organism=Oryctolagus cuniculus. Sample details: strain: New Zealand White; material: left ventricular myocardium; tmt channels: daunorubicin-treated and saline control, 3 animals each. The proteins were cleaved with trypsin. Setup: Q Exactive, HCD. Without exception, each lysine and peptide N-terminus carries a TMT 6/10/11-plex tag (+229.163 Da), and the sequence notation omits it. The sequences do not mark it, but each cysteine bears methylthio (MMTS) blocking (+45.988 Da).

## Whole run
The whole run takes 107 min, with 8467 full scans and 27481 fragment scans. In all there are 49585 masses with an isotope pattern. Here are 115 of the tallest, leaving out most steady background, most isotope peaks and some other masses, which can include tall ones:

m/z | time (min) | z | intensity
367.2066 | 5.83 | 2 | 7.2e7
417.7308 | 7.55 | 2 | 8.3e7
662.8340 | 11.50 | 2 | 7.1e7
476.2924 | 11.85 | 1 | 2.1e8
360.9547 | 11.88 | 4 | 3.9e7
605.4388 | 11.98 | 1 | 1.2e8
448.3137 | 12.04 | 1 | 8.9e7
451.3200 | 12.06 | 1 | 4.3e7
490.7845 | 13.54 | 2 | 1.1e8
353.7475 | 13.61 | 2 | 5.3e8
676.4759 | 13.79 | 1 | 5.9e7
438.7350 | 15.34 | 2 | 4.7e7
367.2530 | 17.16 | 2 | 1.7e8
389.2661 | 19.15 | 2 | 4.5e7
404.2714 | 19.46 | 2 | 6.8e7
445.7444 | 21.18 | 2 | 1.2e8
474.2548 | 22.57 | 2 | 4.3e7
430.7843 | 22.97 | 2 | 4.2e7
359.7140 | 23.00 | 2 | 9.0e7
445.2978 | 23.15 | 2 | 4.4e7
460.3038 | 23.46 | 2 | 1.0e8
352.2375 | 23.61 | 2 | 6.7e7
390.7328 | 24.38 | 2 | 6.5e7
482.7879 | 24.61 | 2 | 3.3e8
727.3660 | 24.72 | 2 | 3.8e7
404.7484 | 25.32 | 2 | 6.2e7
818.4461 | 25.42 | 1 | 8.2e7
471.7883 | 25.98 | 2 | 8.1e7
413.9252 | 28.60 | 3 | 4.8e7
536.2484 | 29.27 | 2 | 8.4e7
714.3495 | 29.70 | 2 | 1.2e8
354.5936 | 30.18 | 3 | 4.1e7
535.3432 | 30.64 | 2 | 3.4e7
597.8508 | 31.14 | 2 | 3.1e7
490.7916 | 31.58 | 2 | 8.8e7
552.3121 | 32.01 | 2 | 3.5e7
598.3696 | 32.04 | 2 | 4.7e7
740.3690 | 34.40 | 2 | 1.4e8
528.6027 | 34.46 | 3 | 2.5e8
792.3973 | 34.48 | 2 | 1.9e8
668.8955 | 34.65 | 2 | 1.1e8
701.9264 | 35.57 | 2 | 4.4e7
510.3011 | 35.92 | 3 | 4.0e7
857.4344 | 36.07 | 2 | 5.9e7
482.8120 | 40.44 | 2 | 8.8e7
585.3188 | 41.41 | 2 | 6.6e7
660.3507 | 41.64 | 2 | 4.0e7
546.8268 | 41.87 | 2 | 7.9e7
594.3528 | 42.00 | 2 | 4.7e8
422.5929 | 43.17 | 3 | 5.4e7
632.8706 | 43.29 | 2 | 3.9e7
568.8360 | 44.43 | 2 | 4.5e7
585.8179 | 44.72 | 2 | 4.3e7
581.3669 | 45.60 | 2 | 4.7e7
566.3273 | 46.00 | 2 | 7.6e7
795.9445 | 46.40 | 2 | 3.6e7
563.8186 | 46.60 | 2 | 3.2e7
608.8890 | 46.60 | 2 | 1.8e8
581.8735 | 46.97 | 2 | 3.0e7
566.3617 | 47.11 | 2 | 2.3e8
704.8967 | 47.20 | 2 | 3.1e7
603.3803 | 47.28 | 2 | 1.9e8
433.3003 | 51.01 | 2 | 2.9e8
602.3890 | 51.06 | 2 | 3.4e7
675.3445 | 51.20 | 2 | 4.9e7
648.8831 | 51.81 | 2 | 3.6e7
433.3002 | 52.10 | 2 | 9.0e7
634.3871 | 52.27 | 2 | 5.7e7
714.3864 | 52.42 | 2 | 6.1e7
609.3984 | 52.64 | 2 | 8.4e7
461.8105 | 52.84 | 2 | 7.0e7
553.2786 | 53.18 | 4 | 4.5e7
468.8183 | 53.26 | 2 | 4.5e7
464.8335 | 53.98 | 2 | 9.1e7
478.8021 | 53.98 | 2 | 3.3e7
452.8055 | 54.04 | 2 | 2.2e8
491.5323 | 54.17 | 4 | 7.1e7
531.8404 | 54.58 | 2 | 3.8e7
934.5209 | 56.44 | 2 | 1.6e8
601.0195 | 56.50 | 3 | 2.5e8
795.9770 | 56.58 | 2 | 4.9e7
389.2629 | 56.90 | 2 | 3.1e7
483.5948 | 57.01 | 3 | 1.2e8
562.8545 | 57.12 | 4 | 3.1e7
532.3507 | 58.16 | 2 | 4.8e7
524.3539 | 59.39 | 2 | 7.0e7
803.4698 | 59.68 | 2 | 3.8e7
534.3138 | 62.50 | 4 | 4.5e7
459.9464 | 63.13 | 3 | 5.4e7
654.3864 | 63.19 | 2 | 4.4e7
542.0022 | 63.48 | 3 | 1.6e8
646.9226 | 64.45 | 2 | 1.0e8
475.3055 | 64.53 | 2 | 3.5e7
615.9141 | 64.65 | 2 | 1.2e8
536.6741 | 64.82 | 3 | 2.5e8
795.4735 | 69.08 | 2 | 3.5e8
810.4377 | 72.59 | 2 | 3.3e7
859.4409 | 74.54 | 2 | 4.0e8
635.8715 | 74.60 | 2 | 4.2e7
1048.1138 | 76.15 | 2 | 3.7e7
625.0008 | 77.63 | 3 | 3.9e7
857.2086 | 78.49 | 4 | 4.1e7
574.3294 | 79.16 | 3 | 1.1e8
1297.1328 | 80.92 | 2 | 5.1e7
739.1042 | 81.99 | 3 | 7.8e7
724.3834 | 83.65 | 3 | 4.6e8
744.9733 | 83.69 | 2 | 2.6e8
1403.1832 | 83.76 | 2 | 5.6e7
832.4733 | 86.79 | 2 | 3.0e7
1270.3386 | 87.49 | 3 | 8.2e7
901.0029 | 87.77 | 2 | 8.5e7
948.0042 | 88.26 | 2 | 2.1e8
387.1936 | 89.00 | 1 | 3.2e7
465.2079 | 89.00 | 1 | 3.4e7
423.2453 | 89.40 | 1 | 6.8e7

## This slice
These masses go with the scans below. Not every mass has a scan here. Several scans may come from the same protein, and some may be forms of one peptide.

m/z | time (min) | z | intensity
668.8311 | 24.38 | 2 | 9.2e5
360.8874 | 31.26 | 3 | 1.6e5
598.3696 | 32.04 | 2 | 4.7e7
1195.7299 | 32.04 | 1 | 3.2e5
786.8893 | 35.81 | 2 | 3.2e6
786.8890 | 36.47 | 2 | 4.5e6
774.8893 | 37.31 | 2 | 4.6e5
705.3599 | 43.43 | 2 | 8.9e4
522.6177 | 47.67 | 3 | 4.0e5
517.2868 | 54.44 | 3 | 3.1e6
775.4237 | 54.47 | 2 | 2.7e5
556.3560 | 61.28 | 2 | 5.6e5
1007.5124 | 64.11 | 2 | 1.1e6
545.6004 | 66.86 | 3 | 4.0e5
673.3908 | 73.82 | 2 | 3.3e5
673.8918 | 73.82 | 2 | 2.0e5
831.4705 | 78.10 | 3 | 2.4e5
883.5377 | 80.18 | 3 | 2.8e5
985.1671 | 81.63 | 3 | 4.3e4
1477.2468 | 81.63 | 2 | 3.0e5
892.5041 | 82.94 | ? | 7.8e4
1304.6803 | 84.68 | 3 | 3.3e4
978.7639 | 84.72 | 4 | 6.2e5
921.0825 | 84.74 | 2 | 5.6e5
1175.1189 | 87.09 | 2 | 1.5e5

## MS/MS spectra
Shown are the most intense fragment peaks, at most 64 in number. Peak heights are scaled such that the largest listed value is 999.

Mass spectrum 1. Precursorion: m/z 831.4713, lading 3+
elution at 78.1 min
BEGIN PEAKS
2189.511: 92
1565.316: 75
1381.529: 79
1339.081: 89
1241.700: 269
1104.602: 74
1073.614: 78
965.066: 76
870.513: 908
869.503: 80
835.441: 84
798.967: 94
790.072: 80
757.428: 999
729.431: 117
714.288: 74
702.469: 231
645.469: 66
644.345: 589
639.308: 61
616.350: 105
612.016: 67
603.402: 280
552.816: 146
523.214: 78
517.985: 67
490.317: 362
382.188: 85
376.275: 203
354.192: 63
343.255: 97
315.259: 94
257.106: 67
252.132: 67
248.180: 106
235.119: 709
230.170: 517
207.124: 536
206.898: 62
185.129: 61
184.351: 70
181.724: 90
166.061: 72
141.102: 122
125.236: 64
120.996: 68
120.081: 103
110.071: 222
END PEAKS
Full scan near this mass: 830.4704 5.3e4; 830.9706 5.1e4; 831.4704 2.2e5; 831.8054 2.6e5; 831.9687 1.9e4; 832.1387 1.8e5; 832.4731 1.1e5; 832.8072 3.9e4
Fragment matches: y1 +K at 376.275 | y2 +N at 490.317 | y3 +L at 603.402 | y4 +V at 702.469 | y7 +NQE at 1073.614 | y9 +PA at 1241.700 | b1 +L at 343.255 | b4 +DGE at 644.345 | b5 +I at 757.428 | b6 +I at 870.513 | b8²⁺ +PH at 552.816 | a1 at 315.259 | a4 at 616.350 | a5 at 729.431 | internal PH-CO at 207.124 | internal PH at 235.119 | internal PHF at 382.188 | internal PANQEV at 639.308 | immonium H at 110.071 | immonium F at 120.081 | cleaved tag at 230.170
Candidate peptides:
  LDGEIIPHFPANQEVLNK (confidence 0.99)
Protein: Adenylosuccinate synthetase (ADSS2, G1TXF8)

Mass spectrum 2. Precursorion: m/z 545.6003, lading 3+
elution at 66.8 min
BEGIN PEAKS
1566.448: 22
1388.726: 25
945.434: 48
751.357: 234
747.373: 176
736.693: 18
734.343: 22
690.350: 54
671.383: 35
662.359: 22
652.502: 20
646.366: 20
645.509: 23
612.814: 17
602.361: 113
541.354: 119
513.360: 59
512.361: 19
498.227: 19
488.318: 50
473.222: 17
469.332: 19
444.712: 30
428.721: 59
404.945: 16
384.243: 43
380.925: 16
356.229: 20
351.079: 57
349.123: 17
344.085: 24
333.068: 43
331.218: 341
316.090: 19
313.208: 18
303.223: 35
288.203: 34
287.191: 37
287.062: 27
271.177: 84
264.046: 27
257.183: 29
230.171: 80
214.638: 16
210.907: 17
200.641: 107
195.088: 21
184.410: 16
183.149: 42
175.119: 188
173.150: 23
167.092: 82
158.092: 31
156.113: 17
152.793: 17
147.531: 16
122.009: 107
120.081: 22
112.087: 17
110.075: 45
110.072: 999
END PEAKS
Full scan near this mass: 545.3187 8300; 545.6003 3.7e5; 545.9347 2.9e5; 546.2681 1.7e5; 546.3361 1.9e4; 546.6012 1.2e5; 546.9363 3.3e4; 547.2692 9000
Fragment matches: y1 +R at 175.119 | y2 +I at 288.203 | y4 +SI at 488.318 | y5 +N at 602.361 | y6 +C at 751.357 | y7²⁺ +H at 444.712 | y8 +G at 945.434 | y8²⁺ at 473.222 | b1 +T at 331.218 | b3 +PL at 541.354 | b4 +C at 690.350 | b5 +G at 747.373 | y1-NH3 at 158.092 | y2-NH3 at 271.177 | a1 at 303.223 | a3 at 513.360 | a4 at 662.359 | internal GH-CO at 167.092 | internal GH at 195.088 | internal CN at 264.046 | internal HC at 287.062 | internal CNS-H2O at 333.068 | internal CGH at 344.085 | internal CNS at 351.079 | immonium H at 110.072 | immonium R-NH3 at 112.087 | cleaved tag at 230.171
Candidate peptides:
  TPLCGHCNSIIR (confidence 0.99)
Protein: LIM domain binding 3 (LDB3, A0A5F9D453)

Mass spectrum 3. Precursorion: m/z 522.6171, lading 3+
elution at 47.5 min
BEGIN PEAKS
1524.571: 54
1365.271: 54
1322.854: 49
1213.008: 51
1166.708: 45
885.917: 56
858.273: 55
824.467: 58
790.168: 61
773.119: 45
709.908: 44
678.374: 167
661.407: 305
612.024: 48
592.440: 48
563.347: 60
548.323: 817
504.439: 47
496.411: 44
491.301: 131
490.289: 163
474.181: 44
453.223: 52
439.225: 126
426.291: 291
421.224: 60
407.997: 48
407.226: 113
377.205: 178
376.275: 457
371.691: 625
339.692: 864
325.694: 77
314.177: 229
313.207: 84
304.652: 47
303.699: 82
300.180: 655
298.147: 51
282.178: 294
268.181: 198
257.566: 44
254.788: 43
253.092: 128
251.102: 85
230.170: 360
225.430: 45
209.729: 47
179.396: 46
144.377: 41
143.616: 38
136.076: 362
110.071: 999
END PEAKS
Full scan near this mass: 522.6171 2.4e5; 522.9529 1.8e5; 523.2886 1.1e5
Fragment matches: y1 +K at 376.275 | y2 +D at 491.301 | y3 +G at 548.323 | y4 +I at 661.407 | y5 +Y at 824.467 | b1 +M[+15.9949] at 377.205 | b2 +L at 490.289 | b3²⁺ +H at 314.177 | b4²⁺ +D at 371.691 | b5²⁺ +Y at 453.223 | b2-CH4SO at 426.291 | b3-CH4SO at 563.347 | b4-CH4SO at 678.374 | internal HD at 253.092 | immonium H at 110.071 | immonium Y at 136.076 | cleaved tag at 230.170
Candidate peptides:
  M[+15.9949]LHDYIGDK (confidence 0.99)
Protein: Aminopeptidase (NPEPPS, G1U2R2)

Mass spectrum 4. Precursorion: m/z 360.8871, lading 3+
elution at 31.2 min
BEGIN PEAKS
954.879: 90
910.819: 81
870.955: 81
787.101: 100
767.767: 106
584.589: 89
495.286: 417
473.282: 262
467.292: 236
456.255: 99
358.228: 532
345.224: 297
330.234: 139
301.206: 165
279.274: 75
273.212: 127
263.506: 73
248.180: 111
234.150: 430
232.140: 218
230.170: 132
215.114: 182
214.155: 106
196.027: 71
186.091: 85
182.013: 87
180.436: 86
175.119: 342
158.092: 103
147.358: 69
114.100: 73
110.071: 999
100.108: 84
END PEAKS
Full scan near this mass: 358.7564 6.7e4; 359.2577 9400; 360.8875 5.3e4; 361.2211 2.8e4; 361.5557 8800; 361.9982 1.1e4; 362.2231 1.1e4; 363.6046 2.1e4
Fragment matches: y1 +R at 175.119 | y2 +G at 232.140 | y3 +I at 345.224 | y4 +Q at 473.282 | b1 +A at 301.206 | b2 +G at 358.228 | b3 +H at 495.286 | y1-NH3 at 158.092 | y2-NH3 at 215.114 | y4-NH3 at 456.255 | a1 at 273.212 | a2 at 330.234 | a3 at 467.292 | immonium H at 110.071 | cleaved tag at 230.170
Candidate peptides:
  AGHIQIGR (confidence 0.98)
Protein: Phosphatidylinositol-glycan-specific phospholipase D (GPLD1, A0A5F9CJ72)

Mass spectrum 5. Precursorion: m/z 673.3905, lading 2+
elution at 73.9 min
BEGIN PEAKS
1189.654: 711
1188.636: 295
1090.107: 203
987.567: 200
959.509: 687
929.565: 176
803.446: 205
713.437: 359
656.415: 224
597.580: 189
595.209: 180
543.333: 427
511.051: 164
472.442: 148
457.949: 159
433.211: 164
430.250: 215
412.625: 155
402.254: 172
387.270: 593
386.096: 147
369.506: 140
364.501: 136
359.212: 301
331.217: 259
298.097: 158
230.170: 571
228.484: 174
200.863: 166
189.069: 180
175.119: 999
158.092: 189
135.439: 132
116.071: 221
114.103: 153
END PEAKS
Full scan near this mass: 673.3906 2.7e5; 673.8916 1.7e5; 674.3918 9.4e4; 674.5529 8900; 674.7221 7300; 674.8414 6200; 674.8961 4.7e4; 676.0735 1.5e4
Fragment matches: y1 +R at 175.119 | y3 +LV at 387.270 | y7 at 803.446 | y9 +AL at 987.567 | b1 +E at 359.212 | b2 +A at 430.250 | b3 +L at 543.333 | b4 +L at 656.415 | b5 +G at 713.437 | b7 +MD at 959.509 | y1-NH3 at 158.092 | a1 at 331.217 | a2 at 402.254 | internal GM at 189.069 | cleaved tag at 230.170
Candidate peptides:
  EALLGMDLVR (confidence 0.99)
Protein: Secernin 3 (SCRN3, G1T1E6)

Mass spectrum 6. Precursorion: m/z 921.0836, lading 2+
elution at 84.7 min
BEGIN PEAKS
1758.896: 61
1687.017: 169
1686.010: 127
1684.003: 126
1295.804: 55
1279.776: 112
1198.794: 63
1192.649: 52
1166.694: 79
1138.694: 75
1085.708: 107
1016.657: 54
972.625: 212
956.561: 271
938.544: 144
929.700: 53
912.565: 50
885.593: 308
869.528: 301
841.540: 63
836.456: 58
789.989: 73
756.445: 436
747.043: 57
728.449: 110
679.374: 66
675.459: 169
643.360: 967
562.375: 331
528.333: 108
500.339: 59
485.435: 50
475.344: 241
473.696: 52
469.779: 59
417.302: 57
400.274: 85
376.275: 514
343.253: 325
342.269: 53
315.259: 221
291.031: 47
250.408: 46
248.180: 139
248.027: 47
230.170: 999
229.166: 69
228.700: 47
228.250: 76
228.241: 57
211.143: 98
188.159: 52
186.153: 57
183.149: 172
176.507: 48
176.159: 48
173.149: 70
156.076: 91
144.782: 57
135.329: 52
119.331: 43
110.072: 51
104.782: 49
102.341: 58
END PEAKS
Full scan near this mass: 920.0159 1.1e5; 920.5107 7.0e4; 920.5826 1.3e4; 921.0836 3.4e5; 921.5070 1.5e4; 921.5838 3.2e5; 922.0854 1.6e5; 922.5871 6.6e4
Fragment matches: y1 +K at 376.275 | y2 +V at 475.344 | y3 +S at 562.375 | y4 +L at 675.459 | y6 +PL at 885.593 | y7 +S at 972.625 | y8 +I at 1085.708 | y9 +I at 1198.794 | b1 +L at 343.253 | b2 +G at 400.274 | b3 +Q at 528.333 | b4 +D at 643.360 | b5 +I at 756.445 | b6 +I at 869.528 | b7 +S at 956.561 | b9 +PL at 1166.694 | b10 +L at 1279.776 | y10-H2O at 1295.804 | b7-H2O at 938.544 | a1 at 315.259 | a3 at 500.339 | a5 at 728.449 | a9 at 1138.694 | prec-NH3²⁺ at 912.565 | internal PL-CO at 183.149 | internal PL at 211.143 | cleaved tag at 230.170
Candidate peptides:
  LGQDIISPLLSVK (confidence 0.99)
Protein: Sec1 family domain containing 1 (SCFD1, G1STX3)

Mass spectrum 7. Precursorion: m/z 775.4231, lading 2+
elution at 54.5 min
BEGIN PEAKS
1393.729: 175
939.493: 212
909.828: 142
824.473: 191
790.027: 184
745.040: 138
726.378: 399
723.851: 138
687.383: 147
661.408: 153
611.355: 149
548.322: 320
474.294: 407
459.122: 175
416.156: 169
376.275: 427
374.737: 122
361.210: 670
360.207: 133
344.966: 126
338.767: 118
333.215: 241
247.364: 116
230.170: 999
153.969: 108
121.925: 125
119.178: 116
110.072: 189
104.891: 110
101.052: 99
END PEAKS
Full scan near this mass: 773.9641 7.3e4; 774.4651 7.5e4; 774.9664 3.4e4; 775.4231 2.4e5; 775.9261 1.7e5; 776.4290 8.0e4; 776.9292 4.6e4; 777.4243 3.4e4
Relative to scan 3, this peptide measures about 16.00 Da lighter. Recurring here: that scan's y1, y3, y4 and y5. Shifted by that mass: that scan's b1 to 361.210, b2 to 474.294.
Fragment matches: y1 +K at 376.275 | y3 +GD at 548.322 | y4 +I at 661.408 | y5 +Y at 824.473 | y6 +D at 939.493 | b1 +M at 361.210 | b2 +L at 474.294 | b3 +H at 611.355 | b4 +D at 726.378 | a1 at 333.215 | internal HDY at 416.156 | immonium H at 110.072 | cleaved tag at 230.170
Candidate peptides:
  MLHDYIGDK (confidence 0.90)
Protein: Aminopeptidase (NPEPPS, G1U2R2)

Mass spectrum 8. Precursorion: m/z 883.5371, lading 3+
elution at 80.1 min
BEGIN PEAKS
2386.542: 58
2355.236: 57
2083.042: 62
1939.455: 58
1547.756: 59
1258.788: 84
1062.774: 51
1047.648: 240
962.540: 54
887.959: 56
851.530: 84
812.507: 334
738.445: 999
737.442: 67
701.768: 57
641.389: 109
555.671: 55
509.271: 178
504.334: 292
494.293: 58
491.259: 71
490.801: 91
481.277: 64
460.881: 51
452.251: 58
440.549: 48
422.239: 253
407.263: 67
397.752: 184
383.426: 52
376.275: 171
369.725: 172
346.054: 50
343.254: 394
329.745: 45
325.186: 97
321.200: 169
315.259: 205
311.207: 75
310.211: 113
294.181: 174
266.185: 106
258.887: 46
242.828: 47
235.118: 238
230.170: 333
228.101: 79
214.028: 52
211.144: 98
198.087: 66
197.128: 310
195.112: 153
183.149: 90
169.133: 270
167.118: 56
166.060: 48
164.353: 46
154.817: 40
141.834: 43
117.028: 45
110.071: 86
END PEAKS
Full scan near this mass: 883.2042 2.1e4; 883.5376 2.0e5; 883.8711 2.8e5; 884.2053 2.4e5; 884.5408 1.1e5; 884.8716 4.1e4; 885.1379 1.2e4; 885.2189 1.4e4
Fragment matches: y1 +K at 376.275 | y2 +Q at 504.334 | y3 +H at 641.389 | y3²⁺ at 321.200 | y4 +P at 738.445 | y4²⁺ at 369.725 | y5 +I at 851.530 | y7 +PV at 1047.648 | b1 +I at 343.254 | b6 at 812.507 | a1 at 315.259 | internal PP-CO at 167.118 | internal PV-CO at 169.133 | internal PI-CO at 183.149 | internal PP at 195.112 | internal PV at 197.128 | internal PI at 211.144 | internal PH at 235.118 | internal PPV at 294.181 | internal LPV at 310.211 | internal PVQ at 325.186 | internal PLPV at 407.263 | internal PPVQ at 422.239 | internal PPVQS at 509.271 | immonium H at 110.071 | cleaved tag at 230.170
Candidate peptides:
  IPISTAAPPVQSPLPVIPHQK (confidence 0.90)
Protein: LIM domain binding 3 (LDB3, A0A5F9D453)

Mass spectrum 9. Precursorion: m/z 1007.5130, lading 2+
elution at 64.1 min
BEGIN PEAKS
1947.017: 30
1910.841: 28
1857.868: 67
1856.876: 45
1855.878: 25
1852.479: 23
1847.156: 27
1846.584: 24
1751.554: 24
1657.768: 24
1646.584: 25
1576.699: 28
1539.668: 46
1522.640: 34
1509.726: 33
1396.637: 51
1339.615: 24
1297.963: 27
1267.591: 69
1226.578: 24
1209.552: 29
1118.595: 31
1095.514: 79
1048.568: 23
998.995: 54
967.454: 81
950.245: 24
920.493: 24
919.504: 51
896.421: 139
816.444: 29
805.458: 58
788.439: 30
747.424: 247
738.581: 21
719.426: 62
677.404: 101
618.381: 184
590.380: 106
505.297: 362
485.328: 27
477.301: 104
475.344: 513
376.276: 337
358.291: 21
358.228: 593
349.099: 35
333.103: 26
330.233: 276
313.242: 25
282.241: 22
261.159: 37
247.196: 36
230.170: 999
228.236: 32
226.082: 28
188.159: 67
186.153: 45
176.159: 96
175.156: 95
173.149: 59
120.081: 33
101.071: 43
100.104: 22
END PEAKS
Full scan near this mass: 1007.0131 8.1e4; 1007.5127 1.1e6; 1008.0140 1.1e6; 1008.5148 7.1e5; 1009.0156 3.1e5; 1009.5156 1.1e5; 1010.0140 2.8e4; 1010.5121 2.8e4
Fragment matches: y1 +K at 376.276 | y2 +V at 475.344 | y4 +SD at 677.404 | y5 +Q at 805.458 | y6 +N at 919.504 | y8 +AQ at 1118.595 | y9 +C at 1267.591 | y10 +E at 1396.637 | y11 +L at 1509.726 | b1 +Q at 358.228 | b2 +F at 505.297 | b3 +L at 618.381 | b4 +E at 747.424 | b5 +C at 896.421 | b6 +A at 967.454 | b7 +Q at 1095.514 | b8 +N at 1209.552 | b11 +QSD at 1539.668 | y5-NH3 at 788.439 | b11-NH3 at 1522.640 | a1 at 330.233 | a2 at 477.301 | a4 at 719.426 | prec-NH3²⁺ at 998.995 | internal FL at 261.159 | internal CAQ at 349.099 | immonium Q at 101.071 | immonium F at 120.081 | cleaved tag at 230.170
Candidate peptides:
  QFLECAQNQSDVK (confidence 0.99)
Protein: CHCH domain-containing protein (CHCHD2, G1TJ19)

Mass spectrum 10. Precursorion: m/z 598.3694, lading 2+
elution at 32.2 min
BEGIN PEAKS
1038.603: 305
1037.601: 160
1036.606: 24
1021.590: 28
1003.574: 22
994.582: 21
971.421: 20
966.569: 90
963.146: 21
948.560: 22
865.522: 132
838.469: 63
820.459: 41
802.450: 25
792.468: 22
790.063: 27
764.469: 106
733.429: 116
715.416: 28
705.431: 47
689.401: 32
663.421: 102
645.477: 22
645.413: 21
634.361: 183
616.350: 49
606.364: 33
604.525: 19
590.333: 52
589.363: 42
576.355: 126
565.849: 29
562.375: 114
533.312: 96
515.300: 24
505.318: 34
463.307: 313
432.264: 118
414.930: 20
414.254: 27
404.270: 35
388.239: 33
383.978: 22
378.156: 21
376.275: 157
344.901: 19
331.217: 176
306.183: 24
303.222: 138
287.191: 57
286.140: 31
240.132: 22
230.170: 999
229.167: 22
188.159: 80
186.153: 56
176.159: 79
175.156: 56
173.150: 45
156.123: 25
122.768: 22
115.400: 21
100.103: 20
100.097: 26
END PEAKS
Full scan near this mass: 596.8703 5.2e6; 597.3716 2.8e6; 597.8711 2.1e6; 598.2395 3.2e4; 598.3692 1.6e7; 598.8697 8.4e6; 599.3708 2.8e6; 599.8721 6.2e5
Fragment matches: y1 +K at 376.275 | y2 +S at 463.307 | y3 +V at 562.375 | y4 +T at 663.421 | y5 +T at 764.469 | y6 +T at 865.522 | b1 +T at 331.217 | b2 +T at 432.264 | b3 +T at 533.312 | b4 +T at 634.361 | b5 +V at 733.429 | b6 +S at 820.459 | y4-H2O at 645.413 | b2-H2O at 414.254 | b3-H2O at 515.300 | b4-H2O at 616.350 | b5-H2O at 715.416 | b6-H2O at 802.450 | a1 at 303.222 | a2 at 404.270 | a3 at 505.318 | a4 at 606.364 | a5 at 705.431 | a6 at 792.468 | prec-H2O²⁺ at 589.363 | cleaved tag at 230.170
Candidate peptides:
  TTTTVSK (confidence 0.99)
Protein: LIM domain binding 3 (LDB3, A0A5F9D453)

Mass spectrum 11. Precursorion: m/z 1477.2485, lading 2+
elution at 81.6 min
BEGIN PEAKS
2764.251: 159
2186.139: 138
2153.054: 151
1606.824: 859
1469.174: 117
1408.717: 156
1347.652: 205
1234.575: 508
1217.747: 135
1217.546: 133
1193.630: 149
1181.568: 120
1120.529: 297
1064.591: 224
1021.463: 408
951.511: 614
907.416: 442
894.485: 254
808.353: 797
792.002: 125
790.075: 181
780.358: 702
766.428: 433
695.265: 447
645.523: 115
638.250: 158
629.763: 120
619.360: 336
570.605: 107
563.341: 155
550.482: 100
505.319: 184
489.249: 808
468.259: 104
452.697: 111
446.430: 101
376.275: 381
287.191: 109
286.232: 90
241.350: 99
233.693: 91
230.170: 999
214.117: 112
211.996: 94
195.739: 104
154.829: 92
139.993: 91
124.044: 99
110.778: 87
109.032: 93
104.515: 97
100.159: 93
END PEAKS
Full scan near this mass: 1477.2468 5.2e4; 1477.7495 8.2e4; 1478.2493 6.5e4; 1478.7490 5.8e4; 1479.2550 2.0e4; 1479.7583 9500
Fragment matches: y1 +K at 376.275 | y2 +E at 505.319 | y4 +GG at 619.360 | y5 +F at 766.428 | y7 +GA at 894.485 | y8 +G at 951.511 | y9 +I at 1064.591 | y10 +E at 1193.630 | y13 +SGA at 1408.717 | y15 +PT at 1606.824 | b1 +G at 287.191 | b3 +SD at 489.249 | b4 +C at 638.250 | b5 +G at 695.265 | b6 +I at 808.353 | b7 +V at 907.416 | b8 +N at 1021.463 | b9 +V at 1120.529 | b10 +N at 1234.575 | b11 +I at 1347.652 | b10-NH3 at 1217.546 | a6 at 780.358 | internal VN at 214.117 | cleaved tag at 230.170
Candidate peptides:
  GSDCGIVNVNIPTSGAEIGGAFGGEK (confidence 0.99)
Protein: aldehyde dehydrogenase (NAD(+)) (ALDH7A1, A0A5F9DE25)

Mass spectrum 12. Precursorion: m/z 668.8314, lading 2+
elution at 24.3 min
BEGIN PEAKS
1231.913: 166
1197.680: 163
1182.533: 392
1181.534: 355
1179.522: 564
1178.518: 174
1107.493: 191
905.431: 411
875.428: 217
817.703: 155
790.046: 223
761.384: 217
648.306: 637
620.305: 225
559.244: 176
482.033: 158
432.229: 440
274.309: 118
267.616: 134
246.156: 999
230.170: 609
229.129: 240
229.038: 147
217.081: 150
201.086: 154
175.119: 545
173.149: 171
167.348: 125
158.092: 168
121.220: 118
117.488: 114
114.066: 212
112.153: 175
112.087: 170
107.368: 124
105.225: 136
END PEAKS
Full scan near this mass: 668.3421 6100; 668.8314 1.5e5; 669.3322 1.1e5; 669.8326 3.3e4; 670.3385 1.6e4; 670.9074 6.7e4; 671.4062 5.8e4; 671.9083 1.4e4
Fragment matches: y1 +R at 175.119 | y2 +A at 246.156 | y8 at 905.431 | b2 +SD at 432.229 | b4 +SE at 648.306 | b5 +L at 761.384 | b6 +N at 875.428 | y1-NH3 at 158.092 | y2-NH3 at 229.129 | y5-NH3 at 559.244 | a4 at 620.305 | internal EA at 201.086 | internal SE at 217.081 | immonium R-NH3 at 112.087 | cleaved tag at 230.170
Candidate peptides:
  SDSELNSEAR (confidence 0.99)
Protein: Plasma membrane ascorbate-dependent reductase CYBRD1 (CYBRD1, G1T863)

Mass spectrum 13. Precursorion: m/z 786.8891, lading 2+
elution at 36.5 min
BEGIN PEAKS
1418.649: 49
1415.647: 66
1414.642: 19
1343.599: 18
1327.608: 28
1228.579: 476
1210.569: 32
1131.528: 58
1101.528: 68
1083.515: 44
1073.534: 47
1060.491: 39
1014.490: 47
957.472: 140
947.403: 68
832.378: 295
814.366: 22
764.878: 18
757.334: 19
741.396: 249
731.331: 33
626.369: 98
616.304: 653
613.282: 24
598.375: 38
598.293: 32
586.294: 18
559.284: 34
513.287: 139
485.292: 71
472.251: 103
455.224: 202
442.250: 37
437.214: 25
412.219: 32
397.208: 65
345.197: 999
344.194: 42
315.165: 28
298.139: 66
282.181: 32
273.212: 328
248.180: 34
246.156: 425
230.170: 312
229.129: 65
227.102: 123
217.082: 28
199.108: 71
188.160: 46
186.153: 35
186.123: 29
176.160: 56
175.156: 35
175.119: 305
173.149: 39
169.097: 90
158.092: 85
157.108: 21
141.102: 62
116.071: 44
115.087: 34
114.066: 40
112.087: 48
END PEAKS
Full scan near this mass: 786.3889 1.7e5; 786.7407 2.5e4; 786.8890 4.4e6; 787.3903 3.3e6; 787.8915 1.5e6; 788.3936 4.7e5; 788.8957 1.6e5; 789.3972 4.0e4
Fragment matches: y1 +R at 175.119 | y2 +A at 246.156 | y4 +PE at 472.251 | y5 +S at 559.284 | y6 +G at 616.304 | y7 +N[+0.9840] at 731.331 | y8 +T at 832.378 | y9 +D at 947.403 | y10 +L at 1060.491 | y11 +A at 1131.528 | y12 +P at 1228.579 | b1 +D at 345.197 | b2 +P at 442.250 | b3 +A at 513.287 | b4 +L at 626.369 | b5 +D at 741.396 | b7 +TN[+0.9840] at 957.472 | b8 +G at 1014.490 | b9 +S at 1101.528 | b11 +PE at 1327.608 | y1-H2O at 157.108 | y1-NH3 at 158.092 | y2-NH3 at 229.129 | y4-NH3 at 455.224 | y6-H2O at 598.293 | y8-H2O at 814.366 | y12-H2O at 1210.569 | b9-H2O at 1083.515 | a3 at 485.292 | a4 at 598.375 | a9 at 1073.534 | internal PA-CO at 141.102 | internal PA at 169.097 | internal PE-CO at 199.108 | internal DT at 217.082 | internal PE at 227.102 | internal PAL at 282.181 | internal PEA at 298.139 | internal PALD at 397.208 | internal PALDTN[+0.9840] at 613.282 | immonium R-NH3 at 112.087 | cleaved tag at 230.170
Candidate peptides:
  DPALDTN[+0.9840]GSPEAR (confidence 0.99)
Protein: LIM domain binding 3 (LDB3, A0A5F9D453)

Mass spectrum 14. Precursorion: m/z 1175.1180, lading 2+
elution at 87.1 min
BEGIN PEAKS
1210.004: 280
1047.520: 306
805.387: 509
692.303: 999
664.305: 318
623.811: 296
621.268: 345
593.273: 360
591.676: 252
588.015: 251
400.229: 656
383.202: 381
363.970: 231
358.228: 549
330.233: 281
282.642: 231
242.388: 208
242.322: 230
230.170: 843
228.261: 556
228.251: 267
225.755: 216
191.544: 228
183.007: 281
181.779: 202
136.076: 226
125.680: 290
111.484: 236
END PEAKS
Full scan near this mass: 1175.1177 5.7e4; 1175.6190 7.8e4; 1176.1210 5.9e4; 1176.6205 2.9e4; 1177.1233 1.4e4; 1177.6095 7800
Fragment matches: y3 +PQR at 400.229 | b1 +Q at 358.228 | b3 +NC at 621.268 | b4 +A at 692.303 | b5 +L at 805.387 | b7 +LE at 1047.520 | y3-NH3 at 383.202 | a1 at 330.233 | a3 at 593.273 | a4 at 664.305 | immonium Y at 136.076 | cleaved tag at 230.170
Candidate peptides:
  QNCALLEQAYAVVSALPQR (confidence 0.90)
Protein: Uncharacterized protein (G1T1I5)

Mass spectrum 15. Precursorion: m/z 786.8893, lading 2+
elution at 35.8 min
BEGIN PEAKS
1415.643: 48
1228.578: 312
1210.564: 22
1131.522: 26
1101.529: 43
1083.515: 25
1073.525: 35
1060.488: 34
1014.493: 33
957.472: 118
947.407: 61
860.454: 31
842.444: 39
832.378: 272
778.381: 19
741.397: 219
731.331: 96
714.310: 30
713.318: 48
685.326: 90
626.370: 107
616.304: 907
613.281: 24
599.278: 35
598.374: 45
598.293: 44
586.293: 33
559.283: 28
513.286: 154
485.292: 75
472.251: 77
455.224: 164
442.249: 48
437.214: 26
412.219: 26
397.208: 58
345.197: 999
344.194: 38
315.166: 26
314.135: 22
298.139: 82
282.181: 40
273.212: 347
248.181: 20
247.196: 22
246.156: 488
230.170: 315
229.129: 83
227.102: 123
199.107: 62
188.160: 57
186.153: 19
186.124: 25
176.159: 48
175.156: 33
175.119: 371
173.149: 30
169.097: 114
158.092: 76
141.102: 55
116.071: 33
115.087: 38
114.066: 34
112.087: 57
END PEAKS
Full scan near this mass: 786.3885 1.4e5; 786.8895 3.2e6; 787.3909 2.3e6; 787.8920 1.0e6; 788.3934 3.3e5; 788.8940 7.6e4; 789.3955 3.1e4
The same precursor as scan 13. Shared peaks include that scan's y5, y6, y7, y8, y9, y10, y11 and y12.
Fragment matches: y1 +R at 175.119 | y2 +A at 246.156 | y4 +PE at 472.251 | y5 +S at 559.283 | y6 +G at 616.304 | y7 +N[+0.9840] at 731.331 | y8 +T at 832.378 | y9 +D at 947.407 | y10 +L at 1060.488 | y11 +A at 1131.522 | y12 +P at 1228.578 | b1 +D at 345.197 | b2 +P at 442.249 | b3 +A at 513.286 | b4 +L at 626.370 | b5 +D at 741.397 | b6 +T at 842.444 | b7 +N[+0.9840] at 957.472 | b8 +G at 1014.493 | b9 +S at 1101.529 | y1-NH3 at 158.092 | y2-NH3 at 229.129 | y4-NH3 at 455.224 | y6-H2O at 598.293 | y6-NH3 at 599.278 | y7-H2O at 713.318 | y7-NH3 at 714.310 | y12-H2O at 1210.564 | b9-H2O at 1083.515 | a3 at 485.292 | a4 at 598.374 | a9 at 1073.525 | prec-NH3²⁺ at 778.381 | internal PA-CO at 141.102 | internal PA at 169.097 | internal PE-CO at 199.107 | internal PE at 227.102 | internal PAL at 282.181 | internal PEA at 298.139 | internal SPE at 314.135 | internal PALD at 397.208 | internal PALDTN[+0.9840] at 613.281 | immonium R-NH3 at 112.087 | cleaved tag at 230.170
Candidate peptides:
  DPALDTN[+0.9840]GSPEAR (confidence 0.99)
Protein: LIM domain binding 3 (LDB3, A0A5F9D453)

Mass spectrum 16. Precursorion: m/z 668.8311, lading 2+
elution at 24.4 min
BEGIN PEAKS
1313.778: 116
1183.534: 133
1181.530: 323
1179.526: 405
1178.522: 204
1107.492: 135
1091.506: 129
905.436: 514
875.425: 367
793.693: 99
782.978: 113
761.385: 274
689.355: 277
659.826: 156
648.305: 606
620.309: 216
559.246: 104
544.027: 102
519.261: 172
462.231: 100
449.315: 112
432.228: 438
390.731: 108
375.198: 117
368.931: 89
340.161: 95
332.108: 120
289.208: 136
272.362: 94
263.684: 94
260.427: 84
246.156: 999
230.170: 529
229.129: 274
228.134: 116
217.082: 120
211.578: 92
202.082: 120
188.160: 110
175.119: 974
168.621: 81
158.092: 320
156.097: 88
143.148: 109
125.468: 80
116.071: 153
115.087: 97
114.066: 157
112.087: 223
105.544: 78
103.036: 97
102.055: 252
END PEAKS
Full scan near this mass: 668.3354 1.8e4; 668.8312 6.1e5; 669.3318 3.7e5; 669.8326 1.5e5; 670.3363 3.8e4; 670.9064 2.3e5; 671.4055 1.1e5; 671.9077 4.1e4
The same precursor as scan 12 and at about the same time. Recurring here: scan 12's b2, b4, b5, b6, y1, y2 and y8.
Fragment matches: y1 +R at 175.119 | y2 +A at 246.156 | y3 +E at 375.198 | y4 +S at 462.231 | y6 +LN at 689.355 | y8 +SE at 905.436 | b2 +SD at 432.228 | b3 +S at 519.261 | b4 +E at 648.305 | b5 +L at 761.385 | b6 +N at 875.425 | b8 +SE at 1091.506 | y1-NH3 at 158.092 | y2-NH3 at 229.129 | y5-NH3 at 559.246 | a1 at 289.208 | a4 at 620.309 | prec-H2O²⁺ at 659.826 | internal NS at 202.082 | internal SE at 217.082 | internal LN at 228.134 | internal DSE at 332.108 | immonium E at 102.055 | immonium R-NH3 at 112.087 | cleaved tag at 230.170
Candidate peptides:
  SDSELNSEAR (confidence 0.99)
Protein: Plasma membrane ascorbate-dependent reductase CYBRD1 (CYBRD1, G1T863)

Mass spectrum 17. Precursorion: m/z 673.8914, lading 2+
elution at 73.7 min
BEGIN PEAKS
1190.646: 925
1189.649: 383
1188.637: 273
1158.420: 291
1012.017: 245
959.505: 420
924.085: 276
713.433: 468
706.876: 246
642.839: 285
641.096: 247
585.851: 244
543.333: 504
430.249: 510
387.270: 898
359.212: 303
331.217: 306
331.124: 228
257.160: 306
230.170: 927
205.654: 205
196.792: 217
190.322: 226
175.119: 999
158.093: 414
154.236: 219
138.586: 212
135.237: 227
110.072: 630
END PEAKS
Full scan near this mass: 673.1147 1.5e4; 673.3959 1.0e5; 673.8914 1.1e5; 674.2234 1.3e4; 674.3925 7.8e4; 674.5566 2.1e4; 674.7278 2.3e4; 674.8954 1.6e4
Fragment matches: y1 +R at 175.119 | y3 +LV at 387.270 | b1 +E at 359.212 | b2 +A at 430.249 | b3 +L at 543.333 | b5 +LG at 713.433 | b7 +MD at 959.505 | y1-NH3 at 158.093 | y2-NH3 at 257.160 | a1 at 331.217 | cleaved tag at 230.170
Candidate peptides:
  EALLGMDLVR at M+1 (confidence 0.99)
Protein: Secernin 3 (SCRN3, G1T1E6)

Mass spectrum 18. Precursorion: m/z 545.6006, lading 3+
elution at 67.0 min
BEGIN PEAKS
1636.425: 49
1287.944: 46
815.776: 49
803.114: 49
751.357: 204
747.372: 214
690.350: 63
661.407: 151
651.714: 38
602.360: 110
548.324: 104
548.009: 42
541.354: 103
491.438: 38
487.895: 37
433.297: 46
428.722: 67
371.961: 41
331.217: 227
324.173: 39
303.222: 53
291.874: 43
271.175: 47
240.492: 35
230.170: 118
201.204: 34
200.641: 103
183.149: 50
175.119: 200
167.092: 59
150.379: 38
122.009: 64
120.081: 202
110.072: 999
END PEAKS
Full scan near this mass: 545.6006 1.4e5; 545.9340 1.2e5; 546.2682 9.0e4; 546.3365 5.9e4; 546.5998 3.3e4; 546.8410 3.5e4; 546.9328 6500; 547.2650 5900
The same precursor as scan 2 and at about the same time. Shared peaks include scan 2's b1, b3, b4, b5, y1, y5 and y6.
Fragment matches: y1 +R at 175.119 | y5 at 602.360 | y6 +C at 751.357 | b1 +T at 331.217 | b3 +PL at 541.354 | b4 +C at 690.350 | b5 +G at 747.372 | y2-NH3 at 271.175 | a1 at 303.222 | immonium H at 110.072 | cleaved tag at 230.170
Candidate peptides:
  TPLCGHCNSIIR (confidence 0.99)
Protein: LIM domain binding 3 (LDB3, A0A5F9D453)

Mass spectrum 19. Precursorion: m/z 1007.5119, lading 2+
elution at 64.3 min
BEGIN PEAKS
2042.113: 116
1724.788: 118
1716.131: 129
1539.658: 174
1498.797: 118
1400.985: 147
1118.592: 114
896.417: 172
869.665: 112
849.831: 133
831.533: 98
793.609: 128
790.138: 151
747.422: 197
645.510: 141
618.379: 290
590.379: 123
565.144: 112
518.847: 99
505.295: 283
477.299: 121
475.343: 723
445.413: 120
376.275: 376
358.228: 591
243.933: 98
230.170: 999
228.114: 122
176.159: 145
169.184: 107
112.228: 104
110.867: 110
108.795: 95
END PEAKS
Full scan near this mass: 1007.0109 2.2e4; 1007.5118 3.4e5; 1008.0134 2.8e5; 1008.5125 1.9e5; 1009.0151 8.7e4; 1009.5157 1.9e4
Same precursor as scan 9 and at about the same time. Recurring here: that scan's b2, b3, b4, b5, b11, y1, y2 and y8.
Fragment matches: y1 +K at 376.275 | y2 +V at 475.343 | y8 at 1118.592 | b1 +Q at 358.228 | b2 +F at 505.295 | b3 +L at 618.379 | b4 +E at 747.422 | b5 +C at 896.417 | b11 at 1539.658 | a2 at 477.299 | cleaved tag at 230.170
Candidate peptides:
  QFLECAQNQSDVK (confidence 0.99)
Protein: CHCH domain-containing protein (CHCHD2, G1TJ19)

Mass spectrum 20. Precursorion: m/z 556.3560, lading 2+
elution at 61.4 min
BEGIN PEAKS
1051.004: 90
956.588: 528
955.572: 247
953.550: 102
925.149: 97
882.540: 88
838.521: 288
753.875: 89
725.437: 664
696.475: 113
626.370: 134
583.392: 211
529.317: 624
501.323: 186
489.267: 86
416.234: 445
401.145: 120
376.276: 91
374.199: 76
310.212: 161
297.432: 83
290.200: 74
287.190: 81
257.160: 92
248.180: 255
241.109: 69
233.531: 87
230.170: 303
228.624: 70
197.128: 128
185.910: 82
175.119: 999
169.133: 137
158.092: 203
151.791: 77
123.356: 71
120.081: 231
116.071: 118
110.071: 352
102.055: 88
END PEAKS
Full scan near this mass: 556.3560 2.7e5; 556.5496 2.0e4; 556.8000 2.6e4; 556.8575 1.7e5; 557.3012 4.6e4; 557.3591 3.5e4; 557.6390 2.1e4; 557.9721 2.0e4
Fragment matches: y1 +R at 175.119 | y5 at 583.392 | y6 +L at 696.475 | b1 +G at 287.190 | b2 +E at 416.234 | b3 +L at 529.317 | b4 +P at 626.370 | b5 +V at 725.437 | b6 +L at 838.521 | y1-NH3 at 158.092 | y2-NH3 at 257.160 | a3 at 501.323 | internal PV-CO at 169.133 | internal PV at 197.128 | internal LPV at 310.212 | immonium E at 102.055 | cleaved tag at 230.170
Candidate peptides:
  GELPVLVR (confidence 0.99)
Protein: PVR cell adhesion molecule (PVR, G1TJN6)

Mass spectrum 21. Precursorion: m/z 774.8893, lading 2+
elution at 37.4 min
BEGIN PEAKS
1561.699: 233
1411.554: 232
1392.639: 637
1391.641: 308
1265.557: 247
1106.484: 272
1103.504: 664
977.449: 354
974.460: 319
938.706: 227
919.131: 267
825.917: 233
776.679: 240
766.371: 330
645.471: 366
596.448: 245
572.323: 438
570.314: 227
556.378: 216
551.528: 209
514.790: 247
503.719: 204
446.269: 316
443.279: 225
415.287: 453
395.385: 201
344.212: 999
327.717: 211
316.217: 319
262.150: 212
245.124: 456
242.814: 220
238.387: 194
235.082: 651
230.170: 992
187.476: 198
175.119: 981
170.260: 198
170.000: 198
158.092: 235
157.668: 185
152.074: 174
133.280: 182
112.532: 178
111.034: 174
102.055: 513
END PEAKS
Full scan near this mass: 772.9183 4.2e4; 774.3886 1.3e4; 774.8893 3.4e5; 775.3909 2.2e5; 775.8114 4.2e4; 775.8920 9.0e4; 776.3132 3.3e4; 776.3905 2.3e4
Fragment matches: y1 +R at 175.119 | y2 +S at 262.150 | y4 +LA at 446.269 | y9 at 977.449 | y10 +E at 1106.484 | b1 +N at 344.212 | b2 +V at 443.279 | b3 +E at 572.323 | b7 at 974.460 | b8 +E at 1103.504 | y1-NH3 at 158.092 | y2-NH3 at 245.124 | a1 at 316.217 | a2 at 415.287 | prec-NH3²⁺ at 766.371 | immonium E at 102.055 | cleaved tag at 230.170
Candidate peptides:
  NVESGEEELASR (confidence 0.99)
Protein: Serine/threonine-protein phosphatase PGAM5, mitochondrial (PGAM5, G1TZI2)

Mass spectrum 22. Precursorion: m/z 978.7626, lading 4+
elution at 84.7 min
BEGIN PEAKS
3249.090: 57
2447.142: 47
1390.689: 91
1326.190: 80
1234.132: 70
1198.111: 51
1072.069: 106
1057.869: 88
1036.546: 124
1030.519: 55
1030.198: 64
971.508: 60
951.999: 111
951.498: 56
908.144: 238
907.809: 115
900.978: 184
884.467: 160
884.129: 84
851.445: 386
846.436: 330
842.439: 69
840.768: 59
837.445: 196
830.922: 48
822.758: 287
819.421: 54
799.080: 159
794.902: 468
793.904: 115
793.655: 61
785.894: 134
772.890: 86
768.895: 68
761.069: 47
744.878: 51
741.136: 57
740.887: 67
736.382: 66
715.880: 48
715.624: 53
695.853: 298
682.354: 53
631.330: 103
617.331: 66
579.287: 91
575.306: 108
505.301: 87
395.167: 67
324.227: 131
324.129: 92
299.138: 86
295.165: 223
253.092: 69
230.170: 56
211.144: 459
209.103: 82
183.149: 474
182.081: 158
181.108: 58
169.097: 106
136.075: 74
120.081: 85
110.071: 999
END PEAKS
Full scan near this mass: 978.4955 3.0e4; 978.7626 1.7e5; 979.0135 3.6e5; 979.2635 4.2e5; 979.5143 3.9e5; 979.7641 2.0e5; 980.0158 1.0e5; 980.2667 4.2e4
Fragment matches: y1 +Y at 182.081 | y2 +L at 295.165 | y4 +PI at 505.301 | y25²⁺ at 1326.190 | y25³⁺ at 884.467 | b3 +VMD at 575.306 | b9²⁺ at 631.330 | b10 +E at 1390.689 | b10²⁺ at 695.853 | b12²⁺ +PT at 794.902 | b13²⁺ +I at 851.445 | b14²⁺ +V at 900.978 | b15²⁺ +T at 951.498 | b17²⁺ +GL at 1036.546 | b18²⁺ +A at 1072.069 | b20²⁺ +HD at 1198.111 | b20³⁺ at 799.080 | b21³⁺ +A at 822.758 | b22³⁺ +A at 846.436 | b23³⁺ +I at 884.129 | b24³⁺ +A at 907.809 | b27³⁺ +HTE at 1030.198 | b12-H2O²⁺ at 785.894 | b13-H2O²⁺ at 842.439 | b16-NH3²⁺ at 971.508 | internal AP at 169.097 | internal AH-CO at 181.108 | internal PI-CO at 183.149 | internal AH at 209.103 | internal PI at 211.144 | internal HD at 253.092 | internal AHD at 324.129 | internal PIL at 324.227 | internal AHDA at 395.167 | immonium H at 110.071 | immonium F at 120.081 | immonium Y at 136.075 | cleaved tag at 230.170 | b24³⁺ M+1 at 908.144 | b15²⁺ M+1 at 951.999
Candidate peptides:
  VMDRPGNYVEPTIVTGLAHDAAIAHTETFAPILY (confidence 0.99)
Protein: aldehyde dehydrogenase (NAD(+)) (ALDH7A1, A0A5F9DE25)

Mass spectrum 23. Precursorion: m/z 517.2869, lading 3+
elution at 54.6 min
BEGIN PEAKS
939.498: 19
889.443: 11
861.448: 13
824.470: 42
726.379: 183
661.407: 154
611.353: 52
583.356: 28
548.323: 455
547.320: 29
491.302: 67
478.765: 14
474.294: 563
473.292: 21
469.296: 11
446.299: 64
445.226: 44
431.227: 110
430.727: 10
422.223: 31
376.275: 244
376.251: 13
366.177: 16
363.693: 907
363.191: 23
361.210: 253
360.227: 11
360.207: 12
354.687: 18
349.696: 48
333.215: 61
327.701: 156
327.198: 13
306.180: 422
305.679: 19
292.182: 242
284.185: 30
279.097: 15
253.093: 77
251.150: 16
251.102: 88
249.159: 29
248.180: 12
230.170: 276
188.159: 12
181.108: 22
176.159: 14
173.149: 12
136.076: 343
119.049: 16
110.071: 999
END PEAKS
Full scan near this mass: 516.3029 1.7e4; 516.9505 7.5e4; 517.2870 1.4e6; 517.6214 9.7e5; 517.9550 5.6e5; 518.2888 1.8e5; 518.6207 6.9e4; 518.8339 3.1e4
The same neutral mass as scan 7, in a different charge state and at about the same time. Recurring here: scan 7's b2, b3, b4, y1, y3, y4, y5 and y6.
Fragment matches: y1 +K at 376.275 | y2 +D at 491.302 | y3 +G at 548.323 | y4 +I at 661.407 | y5 +Y at 824.470 | y6 +D at 939.498 | b1 +M at 361.210 | b2 +L at 474.294 | b3 +H at 611.353 | b3²⁺ at 306.180 | b4 +D at 726.379 | b4²⁺ at 363.693 | b5 +Y at 889.443 | b5²⁺ at 445.226 | y2-H2O at 473.292 | b4-H2O²⁺ at 354.687 | a1 at 333.215 | a2 at 446.299 | a3 at 583.356 | a5 at 861.448 | internal DY-CO at 251.102 | internal LH at 251.150 | internal HD at 253.093 | internal DY at 279.097 | internal LHD at 366.177 | immonium H at 110.071 | immonium Y at 136.076 | cleaved tag at 230.170
Candidate peptides:
  MLHDYIGDK (confidence 0.99)
Protein: Aminopeptidase (NPEPPS, G1U2R2)

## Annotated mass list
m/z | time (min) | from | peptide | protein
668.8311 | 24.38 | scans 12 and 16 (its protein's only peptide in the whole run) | SDSELNSEAR | CYBRD1 (rests on one peptide)
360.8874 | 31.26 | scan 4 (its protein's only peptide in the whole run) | AGHIQIGR | GPLD1 (rests on one peptide)
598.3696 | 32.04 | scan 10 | TTTTVSK | LDB3
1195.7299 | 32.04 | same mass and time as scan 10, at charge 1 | TTTTVSK | LDB3
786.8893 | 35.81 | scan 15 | DPALDTN[+0.9840]GSPEAR | LDB3
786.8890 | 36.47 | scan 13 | DPALDTN[+0.9840]GSPEAR | LDB3
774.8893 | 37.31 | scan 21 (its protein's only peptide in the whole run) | NVESGEEELASR | PGAM5 (rests on one peptide)
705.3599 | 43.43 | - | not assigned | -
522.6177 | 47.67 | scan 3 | M[+15.9949]LHDYIGDK | NPEPPS
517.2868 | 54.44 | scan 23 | MLHDYIGDK | NPEPPS
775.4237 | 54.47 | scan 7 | MLHDYIGDK | NPEPPS
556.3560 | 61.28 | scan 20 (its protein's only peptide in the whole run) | GELPVLVR | PVR (rests on one peptide)
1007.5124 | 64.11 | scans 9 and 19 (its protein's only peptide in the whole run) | QFLECAQNQSDVK | CHCHD2 (rests on one peptide)
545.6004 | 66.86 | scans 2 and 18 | TPLCGHCNSIIR | LDB3
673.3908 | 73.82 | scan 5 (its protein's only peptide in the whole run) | EALLGMDLVR | SCRN3 (rests on one peptide)
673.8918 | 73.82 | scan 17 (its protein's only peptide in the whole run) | EALLGMDLVR at M+1 | SCRN3 (rests on one peptide)
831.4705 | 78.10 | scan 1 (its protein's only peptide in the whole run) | LDGEIIPHFPANQEVLNK | ADSS2 (rests on one peptide)
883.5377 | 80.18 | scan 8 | IPISTAAPPVQSPLPVIPHQK | LDB3
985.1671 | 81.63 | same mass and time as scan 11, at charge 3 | GSDCGIVNVNIPTSGAEIGGAFGGEK | ALDH7A1
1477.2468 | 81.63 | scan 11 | GSDCGIVNVNIPTSGAEIGGAFGGEK | ALDH7A1
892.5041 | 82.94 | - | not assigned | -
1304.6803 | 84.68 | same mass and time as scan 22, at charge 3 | VMDRPGNYVEPTIVTGLAHDAAIAHTETFAPILY | ALDH7A1
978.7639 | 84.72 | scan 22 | VMDRPGNYVEPTIVTGLAHDAAIAHTETFAPILY | ALDH7A1
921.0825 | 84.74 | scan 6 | LGQDIISPLLSVK | SCFD1
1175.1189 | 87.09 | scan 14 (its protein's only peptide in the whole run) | QNCALLEQAYAVVSALPQR | Uncharacterized protein (G1T1I5) (rests on one peptide)

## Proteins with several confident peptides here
- Scans 2, 8, 10, 13, 15 and 18: 4 peptides of LIM domain binding 3 (LDB3, A0A5F9D453). These scans cover residues 87-120, 546-552 and 589-600 of its 768 residues.
- Scans 11 and 22: 2 peptides of aldehyde dehydrogenase (NAD(+)) (ALDH7A1, A0A5F9DE25). These scans cover residues 547-580 and 621-646 of its 685 residues.